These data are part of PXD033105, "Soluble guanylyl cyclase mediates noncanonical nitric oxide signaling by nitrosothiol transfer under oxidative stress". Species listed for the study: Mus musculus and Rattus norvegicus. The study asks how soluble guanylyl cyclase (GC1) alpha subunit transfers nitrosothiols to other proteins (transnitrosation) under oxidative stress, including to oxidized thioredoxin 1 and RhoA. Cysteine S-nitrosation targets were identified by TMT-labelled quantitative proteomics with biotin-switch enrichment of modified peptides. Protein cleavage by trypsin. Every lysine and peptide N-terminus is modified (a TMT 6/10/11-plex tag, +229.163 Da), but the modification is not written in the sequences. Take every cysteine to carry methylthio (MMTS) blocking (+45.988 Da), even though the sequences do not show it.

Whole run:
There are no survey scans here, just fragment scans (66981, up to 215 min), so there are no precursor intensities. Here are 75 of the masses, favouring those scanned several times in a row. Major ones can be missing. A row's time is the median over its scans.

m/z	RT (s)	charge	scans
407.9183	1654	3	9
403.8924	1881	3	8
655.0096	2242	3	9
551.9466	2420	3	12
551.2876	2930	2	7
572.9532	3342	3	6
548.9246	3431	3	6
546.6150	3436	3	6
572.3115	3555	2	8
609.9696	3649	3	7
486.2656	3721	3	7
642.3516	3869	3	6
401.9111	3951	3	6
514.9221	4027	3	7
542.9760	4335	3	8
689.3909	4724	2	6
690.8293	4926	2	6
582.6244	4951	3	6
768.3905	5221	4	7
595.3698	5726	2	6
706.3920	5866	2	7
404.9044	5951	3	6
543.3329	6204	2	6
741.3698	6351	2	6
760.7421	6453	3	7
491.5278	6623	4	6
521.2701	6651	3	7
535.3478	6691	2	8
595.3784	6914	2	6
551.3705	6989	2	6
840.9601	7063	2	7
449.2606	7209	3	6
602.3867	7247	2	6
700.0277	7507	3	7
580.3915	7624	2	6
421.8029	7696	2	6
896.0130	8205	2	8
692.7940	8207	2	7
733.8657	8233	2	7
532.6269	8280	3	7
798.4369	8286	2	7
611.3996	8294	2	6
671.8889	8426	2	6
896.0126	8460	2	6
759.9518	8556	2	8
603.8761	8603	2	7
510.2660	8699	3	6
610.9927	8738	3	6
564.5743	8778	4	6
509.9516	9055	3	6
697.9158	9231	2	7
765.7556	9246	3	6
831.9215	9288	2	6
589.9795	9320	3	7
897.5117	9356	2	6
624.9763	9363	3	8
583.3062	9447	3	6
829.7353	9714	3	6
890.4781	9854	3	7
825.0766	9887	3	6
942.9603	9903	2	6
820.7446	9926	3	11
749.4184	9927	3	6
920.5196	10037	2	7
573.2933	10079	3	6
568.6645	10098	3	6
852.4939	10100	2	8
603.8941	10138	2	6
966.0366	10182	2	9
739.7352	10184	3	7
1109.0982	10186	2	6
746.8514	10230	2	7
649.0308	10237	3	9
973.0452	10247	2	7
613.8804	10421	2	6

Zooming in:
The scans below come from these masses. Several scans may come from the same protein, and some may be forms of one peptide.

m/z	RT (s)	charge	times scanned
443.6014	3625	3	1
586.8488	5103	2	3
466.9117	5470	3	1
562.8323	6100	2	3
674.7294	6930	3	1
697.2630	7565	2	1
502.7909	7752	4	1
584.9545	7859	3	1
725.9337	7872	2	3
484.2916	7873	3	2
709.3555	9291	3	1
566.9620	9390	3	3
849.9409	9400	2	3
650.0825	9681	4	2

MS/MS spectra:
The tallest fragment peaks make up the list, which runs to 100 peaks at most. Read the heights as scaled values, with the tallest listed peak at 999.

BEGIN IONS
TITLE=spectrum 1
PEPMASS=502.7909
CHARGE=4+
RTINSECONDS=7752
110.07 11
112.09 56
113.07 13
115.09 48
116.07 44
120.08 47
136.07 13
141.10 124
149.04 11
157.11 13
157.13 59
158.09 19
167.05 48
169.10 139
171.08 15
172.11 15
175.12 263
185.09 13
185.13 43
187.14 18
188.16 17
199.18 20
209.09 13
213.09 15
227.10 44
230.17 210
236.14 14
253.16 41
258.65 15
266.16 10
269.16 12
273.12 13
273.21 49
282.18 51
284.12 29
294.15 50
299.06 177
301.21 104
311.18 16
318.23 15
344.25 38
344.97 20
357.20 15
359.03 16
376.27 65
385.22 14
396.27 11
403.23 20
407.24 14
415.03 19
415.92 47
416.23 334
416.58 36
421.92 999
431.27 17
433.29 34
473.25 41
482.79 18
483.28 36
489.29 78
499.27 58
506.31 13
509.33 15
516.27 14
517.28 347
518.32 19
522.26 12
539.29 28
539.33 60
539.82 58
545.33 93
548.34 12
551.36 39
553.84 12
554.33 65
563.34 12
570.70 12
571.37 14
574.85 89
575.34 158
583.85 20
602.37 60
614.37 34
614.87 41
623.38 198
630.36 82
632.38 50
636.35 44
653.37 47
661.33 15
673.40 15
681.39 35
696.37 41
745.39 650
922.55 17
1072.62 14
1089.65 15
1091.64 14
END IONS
Candidates, best first: {"ADTLDPALLRPGRLDR": "99%"}
From: 26S proteasome regulatory subunit 6B (Psmc4, Q63570, Rattus norvegicus)
Matched peaks:
112.09: imm. R-NH3
141.10: internal PA-CO
157.11: y(1)-H2O
157.13: internal AL-CO
158.09: y(1)-NH3
169.10: internal PA
175.12: y(1)
185.09: internal DP-CO
185.13: internal AL
213.09: internal DP
230.17: intact tag
273.12: y(2)-NH3
273.21: a(1)
282.18: internal PAL
284.12: internal DPA
301.21: b(1)
311.18: internal RPG
357.20: y(6)++
385.22: y(3)-H2O
403.23: y(3)
416.23: b(2)
421.92: y(11)+++
482.79: y(8)-H2O++
483.28: y(8)-NH3++
489.29: a(3)
499.27: b(3)-H2O
517.28: b(3)
539.29: internal PGRLD
539.33: y(9)-H2O++
539.82: y(9)-NH3++
548.34: y(9)++
551.36: internal PALLR
574.85: y(10)-H2O++
575.34: y(10)-NH3++
583.85: y(10)++
602.37: a(4)
623.38: y(11)-H2O++
630.36: b(4)
632.38: y(11)++
681.39: y(12)-NH3++
696.37: y(6)-NH3
745.39: b(5)

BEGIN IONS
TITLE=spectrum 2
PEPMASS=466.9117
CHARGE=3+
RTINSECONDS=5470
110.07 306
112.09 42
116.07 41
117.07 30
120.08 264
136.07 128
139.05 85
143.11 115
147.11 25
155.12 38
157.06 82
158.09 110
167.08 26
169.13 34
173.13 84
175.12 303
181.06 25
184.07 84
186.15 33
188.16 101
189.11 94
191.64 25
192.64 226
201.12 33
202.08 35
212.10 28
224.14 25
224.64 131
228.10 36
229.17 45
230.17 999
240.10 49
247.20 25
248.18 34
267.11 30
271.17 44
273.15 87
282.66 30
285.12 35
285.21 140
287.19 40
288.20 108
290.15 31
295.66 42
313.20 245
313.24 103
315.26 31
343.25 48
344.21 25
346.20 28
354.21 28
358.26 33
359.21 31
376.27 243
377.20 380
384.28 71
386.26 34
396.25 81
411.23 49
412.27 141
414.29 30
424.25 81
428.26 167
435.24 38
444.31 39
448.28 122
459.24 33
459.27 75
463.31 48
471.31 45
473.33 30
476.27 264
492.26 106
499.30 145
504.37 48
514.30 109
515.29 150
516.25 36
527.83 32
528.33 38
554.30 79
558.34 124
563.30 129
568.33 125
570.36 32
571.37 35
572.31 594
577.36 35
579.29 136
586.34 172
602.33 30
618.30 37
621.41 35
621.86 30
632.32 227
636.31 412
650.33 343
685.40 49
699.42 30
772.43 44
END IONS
Candidates, best first: {"M[Oxidation]VSSLGSGM[Oxidation]IR": "99%"}
From: Phosphatidylinositol-3-phosphatase SAC1 (Sacm1l, Q9ES21, Rattus norvegicus)
Matched peaks:
112.09: imm. R-NH3
158.09: y(1)-NH3
175.12: y(1)
184.07: internal GSG-H2O
202.08: internal GSG
230.17: intact tag
271.17: y(2)-NH3
288.20: y(2)
290.15: y(5)++
377.20: b(1)
412.27: b(2)-CH4SO
428.26: y(4)-CH4SO
435.24: y(3)
448.28: a(2)
476.27: b(2)
492.26: y(4)
499.30: b(3)-CH4SO
515.29: y(5)-CH4SO
563.30: b(3)
572.31: y(6)-CH4SO
579.29: y(5)
586.34: b(4)-CH4SO
618.30: y(6)-H2O
632.32: b(4)-H2O
636.31: y(6)
650.33: b(4)
685.40: y(7)-CH4SO
699.42: b(5)-CH4SO
772.43: y(8)-CH4SO

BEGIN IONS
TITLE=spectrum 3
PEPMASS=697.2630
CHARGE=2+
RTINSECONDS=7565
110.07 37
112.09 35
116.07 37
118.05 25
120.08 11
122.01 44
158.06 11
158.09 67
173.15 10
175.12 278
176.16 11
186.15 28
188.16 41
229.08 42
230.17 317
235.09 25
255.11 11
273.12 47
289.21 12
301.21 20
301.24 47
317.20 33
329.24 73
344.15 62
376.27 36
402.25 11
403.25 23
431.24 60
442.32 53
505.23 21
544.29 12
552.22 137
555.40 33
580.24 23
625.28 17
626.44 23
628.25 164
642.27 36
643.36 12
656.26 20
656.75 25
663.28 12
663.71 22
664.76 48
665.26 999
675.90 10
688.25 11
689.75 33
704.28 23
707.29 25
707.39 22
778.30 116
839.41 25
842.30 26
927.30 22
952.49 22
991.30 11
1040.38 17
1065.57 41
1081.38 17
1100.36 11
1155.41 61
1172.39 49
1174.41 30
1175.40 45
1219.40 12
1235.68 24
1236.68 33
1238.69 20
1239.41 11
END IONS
Candidates, best first: {"SNCM[Oxidation]DCLDR": "99%"}
From: Phosphatidylinositol-3-phosphatase SAC1 (Sacm1l, Q9ES21, Rattus norvegicus)
Matched peaks:
112.09: imm. R-NH3
158.09: y(1)-NH3
175.12: y(1)
230.17: intact tag
273.12: y(2)-NH3
289.21: a(1)
317.20: b(1)
403.25: a(2)
431.24: b(2)
552.22: y(4)
580.24: b(3)
663.28: b(4)-CH4SO
665.26: prec-CH4SO++
688.25: prec-H2O++
778.30: b(5)-CH4SO
842.30: b(5)
927.30: b(6)-CH4SO
991.30: b(6)
1040.38: b(7)-CH4SO
1155.41: b(8)-CH4SO
1219.40: b(8)

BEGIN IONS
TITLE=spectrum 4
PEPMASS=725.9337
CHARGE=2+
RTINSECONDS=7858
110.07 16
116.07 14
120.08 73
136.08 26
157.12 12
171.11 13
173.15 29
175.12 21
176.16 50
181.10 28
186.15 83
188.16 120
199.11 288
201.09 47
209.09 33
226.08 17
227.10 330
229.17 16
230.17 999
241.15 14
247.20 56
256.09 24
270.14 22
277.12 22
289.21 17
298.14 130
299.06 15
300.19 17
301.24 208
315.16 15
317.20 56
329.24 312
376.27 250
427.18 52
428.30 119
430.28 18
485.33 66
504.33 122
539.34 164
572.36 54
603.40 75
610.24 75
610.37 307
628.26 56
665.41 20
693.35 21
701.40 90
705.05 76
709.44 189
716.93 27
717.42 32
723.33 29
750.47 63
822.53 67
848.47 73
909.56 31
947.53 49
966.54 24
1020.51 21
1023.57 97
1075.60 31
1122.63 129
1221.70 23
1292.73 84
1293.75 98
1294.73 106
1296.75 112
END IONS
Candidates, best first: {"VVGSEFVQK": "99%"}
From: 26S proteasome regulatory subunit 6B (Psmc4, Q63570, Rattus norvegicus)
Matched peaks:
120.08: imm. F
230.17: intact tag
301.24: a(1)
329.24: b(1)
376.27: y(1)
428.30: b(2)
485.33: b(3)
504.33: y(2)
572.36: b(4)
603.40: y(3)
701.40: b(5)
716.93: prec-H2O++
717.42: prec-NH3++
750.47: y(4)
848.47: b(6)
947.53: b(7)
966.54: y(6)
1023.57: y(7)
1075.60: b(8)
1122.63: y(8)

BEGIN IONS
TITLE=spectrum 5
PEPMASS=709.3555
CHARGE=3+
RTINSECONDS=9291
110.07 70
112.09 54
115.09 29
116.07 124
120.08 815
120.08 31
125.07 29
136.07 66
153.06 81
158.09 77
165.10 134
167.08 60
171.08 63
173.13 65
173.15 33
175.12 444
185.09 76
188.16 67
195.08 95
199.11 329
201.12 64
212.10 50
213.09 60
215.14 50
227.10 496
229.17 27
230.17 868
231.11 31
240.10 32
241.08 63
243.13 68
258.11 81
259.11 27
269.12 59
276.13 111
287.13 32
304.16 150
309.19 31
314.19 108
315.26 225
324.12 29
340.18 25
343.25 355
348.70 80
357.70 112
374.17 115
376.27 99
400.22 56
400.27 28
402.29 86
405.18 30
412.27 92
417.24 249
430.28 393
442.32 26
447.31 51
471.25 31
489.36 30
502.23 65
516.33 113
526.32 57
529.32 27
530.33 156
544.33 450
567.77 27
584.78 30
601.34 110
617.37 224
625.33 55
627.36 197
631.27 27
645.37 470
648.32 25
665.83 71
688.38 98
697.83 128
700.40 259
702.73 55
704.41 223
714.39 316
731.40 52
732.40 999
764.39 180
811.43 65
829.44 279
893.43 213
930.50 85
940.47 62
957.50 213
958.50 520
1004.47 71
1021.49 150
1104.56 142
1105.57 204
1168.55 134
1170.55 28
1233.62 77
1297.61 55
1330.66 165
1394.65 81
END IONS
Candidates, best first: {"LSNTSPEFQEM[Oxidation]SLLER": "99%"}
From: Phosphatidylinositol-3-phosphatase SAC1 (Sacm1l, Q9ES21, Rattus norvegicus)
Matched peaks:
112.09: imm. R-NH3
120.08: imm. F
158.09: y(1)-NH3
167.08: internal SP-H2O
173.13: internal SL-CO
175.12: y(1)
185.09: internal SP
199.11: internal PE-CO
201.12: internal SL
215.14: internal LE-CO
227.10: internal PE
230.17: intact tag
240.10: internal QE-H2O
243.13: internal LE
258.11: internal QE
276.13: internal FQ
287.13: y(2)-NH3
304.16: y(2)
315.26: a(1)
343.25: b(1)
374.17: internal PEF
400.22: y(3)-NH3
402.29: a(2)
405.18: internal EFQ
412.27: b(2)-H2O
417.24: y(3)
430.28: b(2)
502.23: internal PEFQ
516.33: a(3)
526.32: b(3)-H2O
530.33: y(4)
544.33: b(3)
584.78: y(9)++
627.36: b(4)-H2O
631.27: internal PEFQE
645.37: b(4)
665.83: y(11)-CH4SO++
697.83: y(11)++
700.40: y(6)-CH4SO
704.41: a(5)
714.39: b(5)-H2O
732.40: b(5)
764.39: y(6)
829.44: y(7)-CH4SO
893.43: y(7)
930.50: a(7)
957.50: y(8)-CH4SO
958.50: b(7)
1004.47: y(8)-NH3
1021.49: y(8)
1104.56: y(9)-CH4SO
1105.57: b(8)
1168.55: y(9)
1233.62: b(9)
1330.66: y(11)-CH4SO
1394.65: y(11)

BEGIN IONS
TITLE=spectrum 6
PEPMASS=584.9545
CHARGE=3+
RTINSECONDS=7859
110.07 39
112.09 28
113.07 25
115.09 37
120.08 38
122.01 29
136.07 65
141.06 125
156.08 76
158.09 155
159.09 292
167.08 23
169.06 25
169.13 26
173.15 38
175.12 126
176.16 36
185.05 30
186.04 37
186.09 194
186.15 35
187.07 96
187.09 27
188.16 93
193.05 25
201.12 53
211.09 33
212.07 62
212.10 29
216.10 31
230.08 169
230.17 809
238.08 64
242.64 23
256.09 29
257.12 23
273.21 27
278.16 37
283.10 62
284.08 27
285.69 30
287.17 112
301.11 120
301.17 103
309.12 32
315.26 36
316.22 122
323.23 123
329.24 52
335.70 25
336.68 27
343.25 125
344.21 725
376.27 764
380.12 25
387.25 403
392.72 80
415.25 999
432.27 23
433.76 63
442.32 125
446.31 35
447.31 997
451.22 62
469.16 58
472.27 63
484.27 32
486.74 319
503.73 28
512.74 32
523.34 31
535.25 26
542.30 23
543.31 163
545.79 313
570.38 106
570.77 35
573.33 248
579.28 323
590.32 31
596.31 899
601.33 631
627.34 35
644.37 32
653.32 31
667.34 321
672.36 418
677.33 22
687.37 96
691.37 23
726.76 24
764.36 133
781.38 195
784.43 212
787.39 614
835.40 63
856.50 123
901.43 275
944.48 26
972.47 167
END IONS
Candidates, best first: {"NAWADNANACAK": "99%"}
From: Phosphatidylinositol-3-phosphatase SAC1 (Sacm1l, Q9ES21, Rattus norvegicus)
Matched peaks:
158.09: internal NA-CO
159.09: imm. W
186.09: internal NA
187.07: internal AD
230.08: internal DN
230.17: intact tag
257.12: internal ANA
301.11: internal ADN
316.22: a(1)
344.21: b(1)
376.27: y(1)
387.25: a(2)
415.25: b(2)
447.31: y(2)
573.33: a(3)
579.28: prec-NH3+++
596.31: y(3)
601.33: b(3)
644.37: a(4)
667.34: y(4)
672.36: b(4)
764.36: y(5)-NH3
781.38: y(5)
787.39: b(5)
835.40: y(6)-NH3
901.43: b(6)
944.48: a(7)
972.47: b(7)
Apparently also in the isolation window: LVQSQALPPSSLQR (3+), giving y(1) 175.12, b(2) 442.32, b(3) 570.38, y(5) 590.32, y(6) 687.37, y(7) 784.43, b(6) 856.50

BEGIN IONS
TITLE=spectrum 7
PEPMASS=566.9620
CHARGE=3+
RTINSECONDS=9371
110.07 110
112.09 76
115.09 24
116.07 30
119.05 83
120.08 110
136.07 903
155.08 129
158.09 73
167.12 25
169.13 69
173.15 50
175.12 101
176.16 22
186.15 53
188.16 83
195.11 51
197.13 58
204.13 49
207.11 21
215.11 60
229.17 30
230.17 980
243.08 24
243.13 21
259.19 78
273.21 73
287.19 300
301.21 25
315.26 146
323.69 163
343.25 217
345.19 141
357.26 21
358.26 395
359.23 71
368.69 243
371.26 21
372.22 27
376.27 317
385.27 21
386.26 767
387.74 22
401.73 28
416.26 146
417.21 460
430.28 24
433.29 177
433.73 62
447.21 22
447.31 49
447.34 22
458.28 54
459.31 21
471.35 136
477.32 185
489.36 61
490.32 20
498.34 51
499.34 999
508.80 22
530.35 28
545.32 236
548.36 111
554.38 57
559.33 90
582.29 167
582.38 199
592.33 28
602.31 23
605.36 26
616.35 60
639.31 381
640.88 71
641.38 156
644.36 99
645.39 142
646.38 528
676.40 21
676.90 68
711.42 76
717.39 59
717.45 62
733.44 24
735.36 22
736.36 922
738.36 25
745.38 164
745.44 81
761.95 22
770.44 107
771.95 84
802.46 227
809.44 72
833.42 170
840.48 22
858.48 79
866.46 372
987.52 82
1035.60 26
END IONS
Candidates, best first: {"GVLM[Oxidation]YGPPGCGK": "99%"}
From: 26S proteasome regulatory subunit 6B (Psmc4, Q63570, Rattus norvegicus)
Matched peaks:
136.07: imm. Y
155.08: internal GP
167.12: internal PP-CO
195.11: internal PP
230.17: intact tag
259.19: a(1)
287.19: b(1)
358.26: a(2)
368.69: y(5)++
376.27: y(1)
386.26: b(2)
417.21: y(6)++
433.29: y(2)
471.35: a(3)
499.34: b(3)
582.29: y(3)
582.38: b(4)-CH4SO
639.31: y(4)
646.38: b(4)
736.36: y(5)
745.44: b(5)-CH4SO
802.46: b(6)-CH4SO
809.44: b(5)
833.42: y(6)
866.46: b(6)

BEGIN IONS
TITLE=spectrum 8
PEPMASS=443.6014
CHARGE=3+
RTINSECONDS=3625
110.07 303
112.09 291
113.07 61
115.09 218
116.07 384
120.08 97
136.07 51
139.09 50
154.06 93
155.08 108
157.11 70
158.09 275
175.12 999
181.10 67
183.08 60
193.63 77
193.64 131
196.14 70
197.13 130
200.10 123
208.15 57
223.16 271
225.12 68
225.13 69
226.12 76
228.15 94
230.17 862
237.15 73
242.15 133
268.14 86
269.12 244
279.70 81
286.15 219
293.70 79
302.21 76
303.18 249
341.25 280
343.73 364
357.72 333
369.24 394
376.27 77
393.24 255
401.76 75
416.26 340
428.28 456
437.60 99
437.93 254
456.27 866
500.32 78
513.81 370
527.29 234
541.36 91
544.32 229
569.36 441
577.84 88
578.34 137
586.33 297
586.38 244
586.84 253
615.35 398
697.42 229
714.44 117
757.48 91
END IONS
Candidates, best first: {"RSLQAQLQR": "99%"}
From: Phosphatidylinositol-3-phosphatase SAC1 (Sacm1l, Q9ES21, Rattus norvegicus)
Matched peaks:
112.09: imm. R-NH3
157.11: y(1)-H2O
158.09: y(1)-NH3
175.12: y(1)
193.64: b(1)++
200.10: internal QA
228.15: b(2)-H2O++
230.17: intact tag
237.15: b(2)++
242.15: internal LQ
286.15: y(2)-NH3
293.70: b(3)++
303.18: y(2)
357.72: b(4)++
393.24: b(5)++
416.26: y(3)
437.60: prec-H2O+++
437.93: prec-NH3+++
456.27: b(2)-NH3
513.81: b(7)++
527.29: y(4)-NH3
544.32: y(4)
569.36: b(3)-NH3
577.84: b(8)++
586.38: b(3)
615.35: y(5)
697.42: b(4)-NH3
714.44: b(4)

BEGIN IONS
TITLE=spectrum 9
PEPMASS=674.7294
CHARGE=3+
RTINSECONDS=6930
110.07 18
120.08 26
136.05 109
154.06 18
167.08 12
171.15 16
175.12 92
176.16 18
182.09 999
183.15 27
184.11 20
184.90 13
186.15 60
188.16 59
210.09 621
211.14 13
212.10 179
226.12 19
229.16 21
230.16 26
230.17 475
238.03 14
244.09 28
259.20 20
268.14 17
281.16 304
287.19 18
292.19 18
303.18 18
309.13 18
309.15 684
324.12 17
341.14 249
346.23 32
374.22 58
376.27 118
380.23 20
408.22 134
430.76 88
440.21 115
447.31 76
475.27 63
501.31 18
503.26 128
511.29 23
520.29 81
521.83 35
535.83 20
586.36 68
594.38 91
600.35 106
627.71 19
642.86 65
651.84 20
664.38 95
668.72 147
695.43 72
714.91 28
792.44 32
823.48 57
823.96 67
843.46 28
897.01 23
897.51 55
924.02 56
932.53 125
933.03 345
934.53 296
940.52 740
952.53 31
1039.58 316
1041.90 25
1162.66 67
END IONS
Candidates, best first: {"GSEKPLEQTFAK": "99%"}
From: Phosphatidylinositol-3-phosphatase SAC1 (Sacm1l, Q9ES21, Rattus norvegicus)
Matched peaks:
120.08: imm. F
230.17: intact tag
259.20: a(1)
287.19: b(1)
346.23: a(2)
374.22: b(2)
376.27: y(1)
430.76: b(4)++
447.31: y(2)
475.27: a(3)
503.26: b(3)
535.83: b(6)++
594.38: y(3)
600.35: b(7)++
664.38: b(8)++
668.72: prec-H2O+++
695.43: y(4)
714.91: b(9)++
823.48: y(5)
823.96: b(11)++
952.53: y(6)
1162.66: y(8)

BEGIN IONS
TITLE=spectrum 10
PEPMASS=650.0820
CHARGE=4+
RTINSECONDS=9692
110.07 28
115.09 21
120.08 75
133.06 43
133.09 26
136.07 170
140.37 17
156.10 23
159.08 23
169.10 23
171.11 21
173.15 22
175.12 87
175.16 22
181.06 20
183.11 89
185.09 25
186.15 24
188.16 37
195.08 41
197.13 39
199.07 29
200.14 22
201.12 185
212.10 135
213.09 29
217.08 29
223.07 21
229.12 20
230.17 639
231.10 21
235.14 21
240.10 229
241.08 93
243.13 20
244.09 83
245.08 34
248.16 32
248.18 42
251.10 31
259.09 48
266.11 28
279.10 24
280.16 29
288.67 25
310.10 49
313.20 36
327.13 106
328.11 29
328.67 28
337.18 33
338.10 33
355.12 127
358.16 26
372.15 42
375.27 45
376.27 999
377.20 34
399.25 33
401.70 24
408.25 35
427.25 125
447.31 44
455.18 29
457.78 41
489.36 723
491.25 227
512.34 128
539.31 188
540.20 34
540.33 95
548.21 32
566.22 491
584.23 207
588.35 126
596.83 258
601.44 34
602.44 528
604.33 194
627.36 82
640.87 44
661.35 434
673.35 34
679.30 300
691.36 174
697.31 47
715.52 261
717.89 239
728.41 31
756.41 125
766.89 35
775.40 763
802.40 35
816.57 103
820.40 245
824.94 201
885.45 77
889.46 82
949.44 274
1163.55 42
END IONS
Candidates, best first: {"M[Oxidation]NLSEEVDLEDYVARPDK": "99%"}
From: 26S proteasome regulatory subunit 6B (Psmc4, Q63570, Rattus norvegicus)
Matched peaks:
136.07: imm. Y
171.11: internal VA
183.11: internal LS-H2O
185.09: internal PD-CO
199.07: internal SE-H2O
201.12: internal LS
213.09: internal PD
217.08: internal SE
229.12: internal EV
230.17: intact tag
231.10: internal EE-CO
241.08: internal EE-H2O
243.13: internal LE
245.08: internal ED
251.10: internal DY-CO
259.09: internal EE
279.10: internal DY
358.16: internal EEV
376.27: y(1)
377.20: b(1)
408.25: y(5)++
427.25: b(2)-CH4SO
457.78: y(6)++
491.25: b(2)
539.31: y(7)++
540.33: b(3)-CH4SO
588.35: y(3)
596.83: y(8)++
604.33: b(3)
627.36: b(4)-CH4SO
661.35: y(9)++
673.35: b(4)-H2O
691.36: b(4)
717.89: y(10)++
756.41: b(5)-CH4SO
766.89: y(11)-NH3++
775.40: y(11)++
802.40: b(5)-H2O
820.40: b(5)
824.94: y(12)++
885.45: b(6)-CH4SO
889.46: y(13)++
949.44: b(6)
1163.55: b(8)

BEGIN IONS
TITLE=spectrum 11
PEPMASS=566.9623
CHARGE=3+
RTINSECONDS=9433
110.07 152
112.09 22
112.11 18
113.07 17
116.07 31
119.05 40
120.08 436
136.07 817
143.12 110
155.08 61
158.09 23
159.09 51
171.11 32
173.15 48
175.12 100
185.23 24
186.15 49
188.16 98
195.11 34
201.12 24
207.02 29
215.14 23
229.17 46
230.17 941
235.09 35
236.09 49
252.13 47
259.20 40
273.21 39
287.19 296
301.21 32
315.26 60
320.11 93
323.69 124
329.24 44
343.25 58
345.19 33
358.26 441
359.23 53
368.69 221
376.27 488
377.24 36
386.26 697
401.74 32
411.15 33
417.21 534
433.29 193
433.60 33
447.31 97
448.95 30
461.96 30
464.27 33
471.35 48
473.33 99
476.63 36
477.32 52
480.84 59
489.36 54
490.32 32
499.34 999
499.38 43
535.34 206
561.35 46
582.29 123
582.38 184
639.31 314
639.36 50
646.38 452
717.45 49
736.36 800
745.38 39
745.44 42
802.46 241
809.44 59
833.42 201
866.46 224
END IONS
Same precursor as scan 7. Recurring here: scan 7's y(1), y(2), y(3), y(4), y(5), y(5)++, y(6) and y(6)++.
Candidates, best first: {"GVLM[Oxidation]YGPPGCGK": "99%"}
From: 26S proteasome regulatory subunit 6B (Psmc4, Q63570, Rattus norvegicus)
Matched peaks:
136.07: imm. Y
155.08: internal GP
195.11: internal PP
207.02: internal GC
230.17: intact tag
252.13: internal GPP
259.20: a(1)
287.19: b(1)
358.26: a(2)
368.69: y(5)++
376.27: y(1)
386.26: b(2)
417.21: y(6)++
433.29: y(2)
471.35: a(3)
499.34: b(3)
582.29: y(3)
582.38: b(4)-CH4SO
639.31: y(4)
646.38: b(4)
736.36: y(5)
745.44: b(5)-CH4SO
802.46: b(6)-CH4SO
809.44: b(5)
833.42: y(6)
866.46: b(6)

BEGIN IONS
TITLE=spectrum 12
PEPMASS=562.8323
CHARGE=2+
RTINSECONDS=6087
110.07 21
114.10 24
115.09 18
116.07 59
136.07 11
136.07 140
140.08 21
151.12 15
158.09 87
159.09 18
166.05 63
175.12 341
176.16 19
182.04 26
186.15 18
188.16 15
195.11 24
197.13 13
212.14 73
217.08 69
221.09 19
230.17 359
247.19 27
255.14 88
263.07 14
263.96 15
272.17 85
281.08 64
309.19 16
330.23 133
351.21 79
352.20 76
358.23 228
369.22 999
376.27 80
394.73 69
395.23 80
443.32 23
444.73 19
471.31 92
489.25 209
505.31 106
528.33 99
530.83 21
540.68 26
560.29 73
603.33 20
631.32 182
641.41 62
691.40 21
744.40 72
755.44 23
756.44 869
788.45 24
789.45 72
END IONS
Candidates, best first: {"QIGIDPPR": "99%"}
From: 26S proteasome regulatory subunit 6B (Psmc4, Q63570, Rattus norvegicus)
Matched peaks:
158.09: y(1)-NH3
175.12: y(1)
195.11: internal PP
230.17: intact tag
255.14: y(2)-NH3
272.17: y(2)
330.23: a(1)
351.21: y(3)-H2O
352.20: y(3)-NH3
358.23: b(1)
369.22: y(3)
443.32: a(2)
471.31: b(2)
528.33: b(3)
641.41: b(4)
756.44: b(5)

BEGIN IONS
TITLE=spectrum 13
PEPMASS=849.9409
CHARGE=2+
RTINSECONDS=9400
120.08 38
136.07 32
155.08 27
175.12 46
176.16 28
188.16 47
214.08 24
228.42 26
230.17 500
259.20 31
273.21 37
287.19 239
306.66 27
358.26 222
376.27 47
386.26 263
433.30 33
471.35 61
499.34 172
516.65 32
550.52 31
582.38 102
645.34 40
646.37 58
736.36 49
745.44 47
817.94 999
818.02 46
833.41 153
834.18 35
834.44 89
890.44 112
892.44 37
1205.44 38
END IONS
The same neutral mass as scan 11, in a different charge state. Recurring here: scan 11's b(1), b(2), b(3), b(4), y(1), y(2), y(5) and y(6).
Candidates, best first: {"GVLM[Oxidation]YGPPGCGK": "99%"}
From: 26S proteasome regulatory subunit 6B (Psmc4, Q63570, Rattus norvegicus)
Matched peaks:
136.07: imm. Y
230.17: intact tag
259.20: a(1)
287.19: b(1)
358.26: a(2)
376.27: y(1)
386.26: b(2)
433.30: y(2)
471.35: a(3)
499.34: b(3)
582.38: b(4)-CH4SO
646.37: b(4)
736.36: y(5)
745.44: b(5)-CH4SO
817.94: prec-CH4SO++
833.41: y(6)
890.44: y(7)

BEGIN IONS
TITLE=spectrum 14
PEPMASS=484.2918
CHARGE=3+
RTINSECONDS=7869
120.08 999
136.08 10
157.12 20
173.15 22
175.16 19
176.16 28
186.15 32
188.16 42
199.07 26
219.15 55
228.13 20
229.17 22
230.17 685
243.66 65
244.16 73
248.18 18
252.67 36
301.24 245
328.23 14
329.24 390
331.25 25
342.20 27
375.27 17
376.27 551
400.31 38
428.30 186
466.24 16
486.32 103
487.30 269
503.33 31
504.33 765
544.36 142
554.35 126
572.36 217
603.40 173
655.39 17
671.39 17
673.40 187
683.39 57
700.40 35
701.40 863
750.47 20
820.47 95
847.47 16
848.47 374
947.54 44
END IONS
Same neutral mass as scan 4, at another charge and at about the same time. Recurring here: scan 4's b(4), b(5), b(6), b(7), y(1), y(2), y(3) and y(4).
Candidates, best first: {"VVGSEFVQK": "99%"}
From: 26S proteasome regulatory subunit 6B (Psmc4, Q63570, Rattus norvegicus)
Matched peaks:
120.08: imm. F
228.13: internal VQ
230.17: intact tag
244.16: y(2)-NH3++
252.67: y(2)++
301.24: a(1)
329.24: b(1)
376.27: y(1)
400.31: a(2)
428.30: b(2)
486.32: y(2)-H2O
487.30: y(2)-NH3
504.33: y(2)
544.36: a(4)
554.35: b(4)-H2O
572.36: b(4)
603.40: y(3)
673.40: a(5)
683.39: b(5)-H2O
701.40: b(5)
750.47: y(4)
820.47: a(6)
848.47: b(6)
947.54: b(7)

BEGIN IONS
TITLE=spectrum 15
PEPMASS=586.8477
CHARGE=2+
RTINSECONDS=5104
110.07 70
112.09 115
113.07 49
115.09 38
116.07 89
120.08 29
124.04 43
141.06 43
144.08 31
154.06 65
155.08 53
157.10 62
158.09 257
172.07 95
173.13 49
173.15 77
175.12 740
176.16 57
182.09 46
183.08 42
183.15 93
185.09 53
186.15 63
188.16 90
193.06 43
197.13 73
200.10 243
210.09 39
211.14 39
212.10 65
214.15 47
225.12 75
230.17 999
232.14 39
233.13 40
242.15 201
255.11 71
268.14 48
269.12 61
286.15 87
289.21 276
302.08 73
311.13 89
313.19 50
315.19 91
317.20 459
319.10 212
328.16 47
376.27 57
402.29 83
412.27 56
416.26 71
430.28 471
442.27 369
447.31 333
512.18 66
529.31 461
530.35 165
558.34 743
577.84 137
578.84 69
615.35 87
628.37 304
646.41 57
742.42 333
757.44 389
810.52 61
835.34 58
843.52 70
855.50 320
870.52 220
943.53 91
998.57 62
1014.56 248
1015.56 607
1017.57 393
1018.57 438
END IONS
Against scan 8, the neutral mass is about 156.10 Da lighter. Recurring here: scan 8's y(1), y(3) and y(5). Moved by the same mass: scan 8's b(3) to 430.28 (b(2) here), b(4) to 558.34 (b(3) here).
Candidates, best first: {"SLQAQLQR": "98%"}
From: Phosphatidylinositol-3-phosphatase SAC1 (Sacm1l, Q9ES21, Rattus norvegicus)
Matched peaks:
112.09: imm. R-NH3
158.09: y(1)-NH3
175.12: y(1)
230.17: intact tag
286.15: y(2)-NH3
289.21: a(1)
313.19: internal LQA
317.20: b(1)
328.16: internal QAQ
402.29: a(2)
412.27: b(2)-H2O
416.26: y(3)
430.28: b(2)
530.35: a(3)
558.34: b(3)
577.84: prec-H2O++
615.35: y(5)
757.44: b(5)
870.52: b(6)

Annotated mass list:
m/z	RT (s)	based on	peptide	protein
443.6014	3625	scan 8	RSLQAQLQR	Sacm1l
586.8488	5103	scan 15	SLQAQLQR	Sacm1l
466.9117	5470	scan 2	M[Oxidation]VSSLGSGM[Oxidation]IR	Sacm1l
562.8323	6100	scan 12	QIGIDPPR	Psmc4
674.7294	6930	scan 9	GSEKPLEQTFAK	Sacm1l
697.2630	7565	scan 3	SNCM[Oxidation]DCLDR	Sacm1l
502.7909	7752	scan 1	ADTLDPALLRPGRLDR	Psmc4
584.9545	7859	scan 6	NAWADNANACAK	Sacm1l
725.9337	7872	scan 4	VVGSEFVQK	Psmc4
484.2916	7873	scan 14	VVGSEFVQK	Psmc4
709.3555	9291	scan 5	LSNTSPEFQEM[Oxidation]SLLER	Sacm1l
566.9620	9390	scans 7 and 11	GVLM[Oxidation]YGPPGCGK	Psmc4
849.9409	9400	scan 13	GVLM[Oxidation]YGPPGCGK	Psmc4
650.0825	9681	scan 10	M[Oxidation]NLSEEVDLEDYVARPDK	Psmc4

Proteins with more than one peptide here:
- Scans 1, 4, 7, 10, 11, 12, 13 and 14: 5 peptides of 26S proteasome regulatory subunit 6B (Psmc4, Q63570, Rattus norvegicus). These scans cover residues 193-212, 230-238, 314-329 and 352-369 of its 418 residues.
- Scans 2, 3, 5, 6, 8, 9 and 15: 7 peptides of Phosphatidylinositol-3-phosphatase SAC1 (Sacm1l, Q9ES21, Rattus norvegicus). These scans cover residues 146-161, 312-334, 387-395, 406-414 and 436-447 of its 587 residues.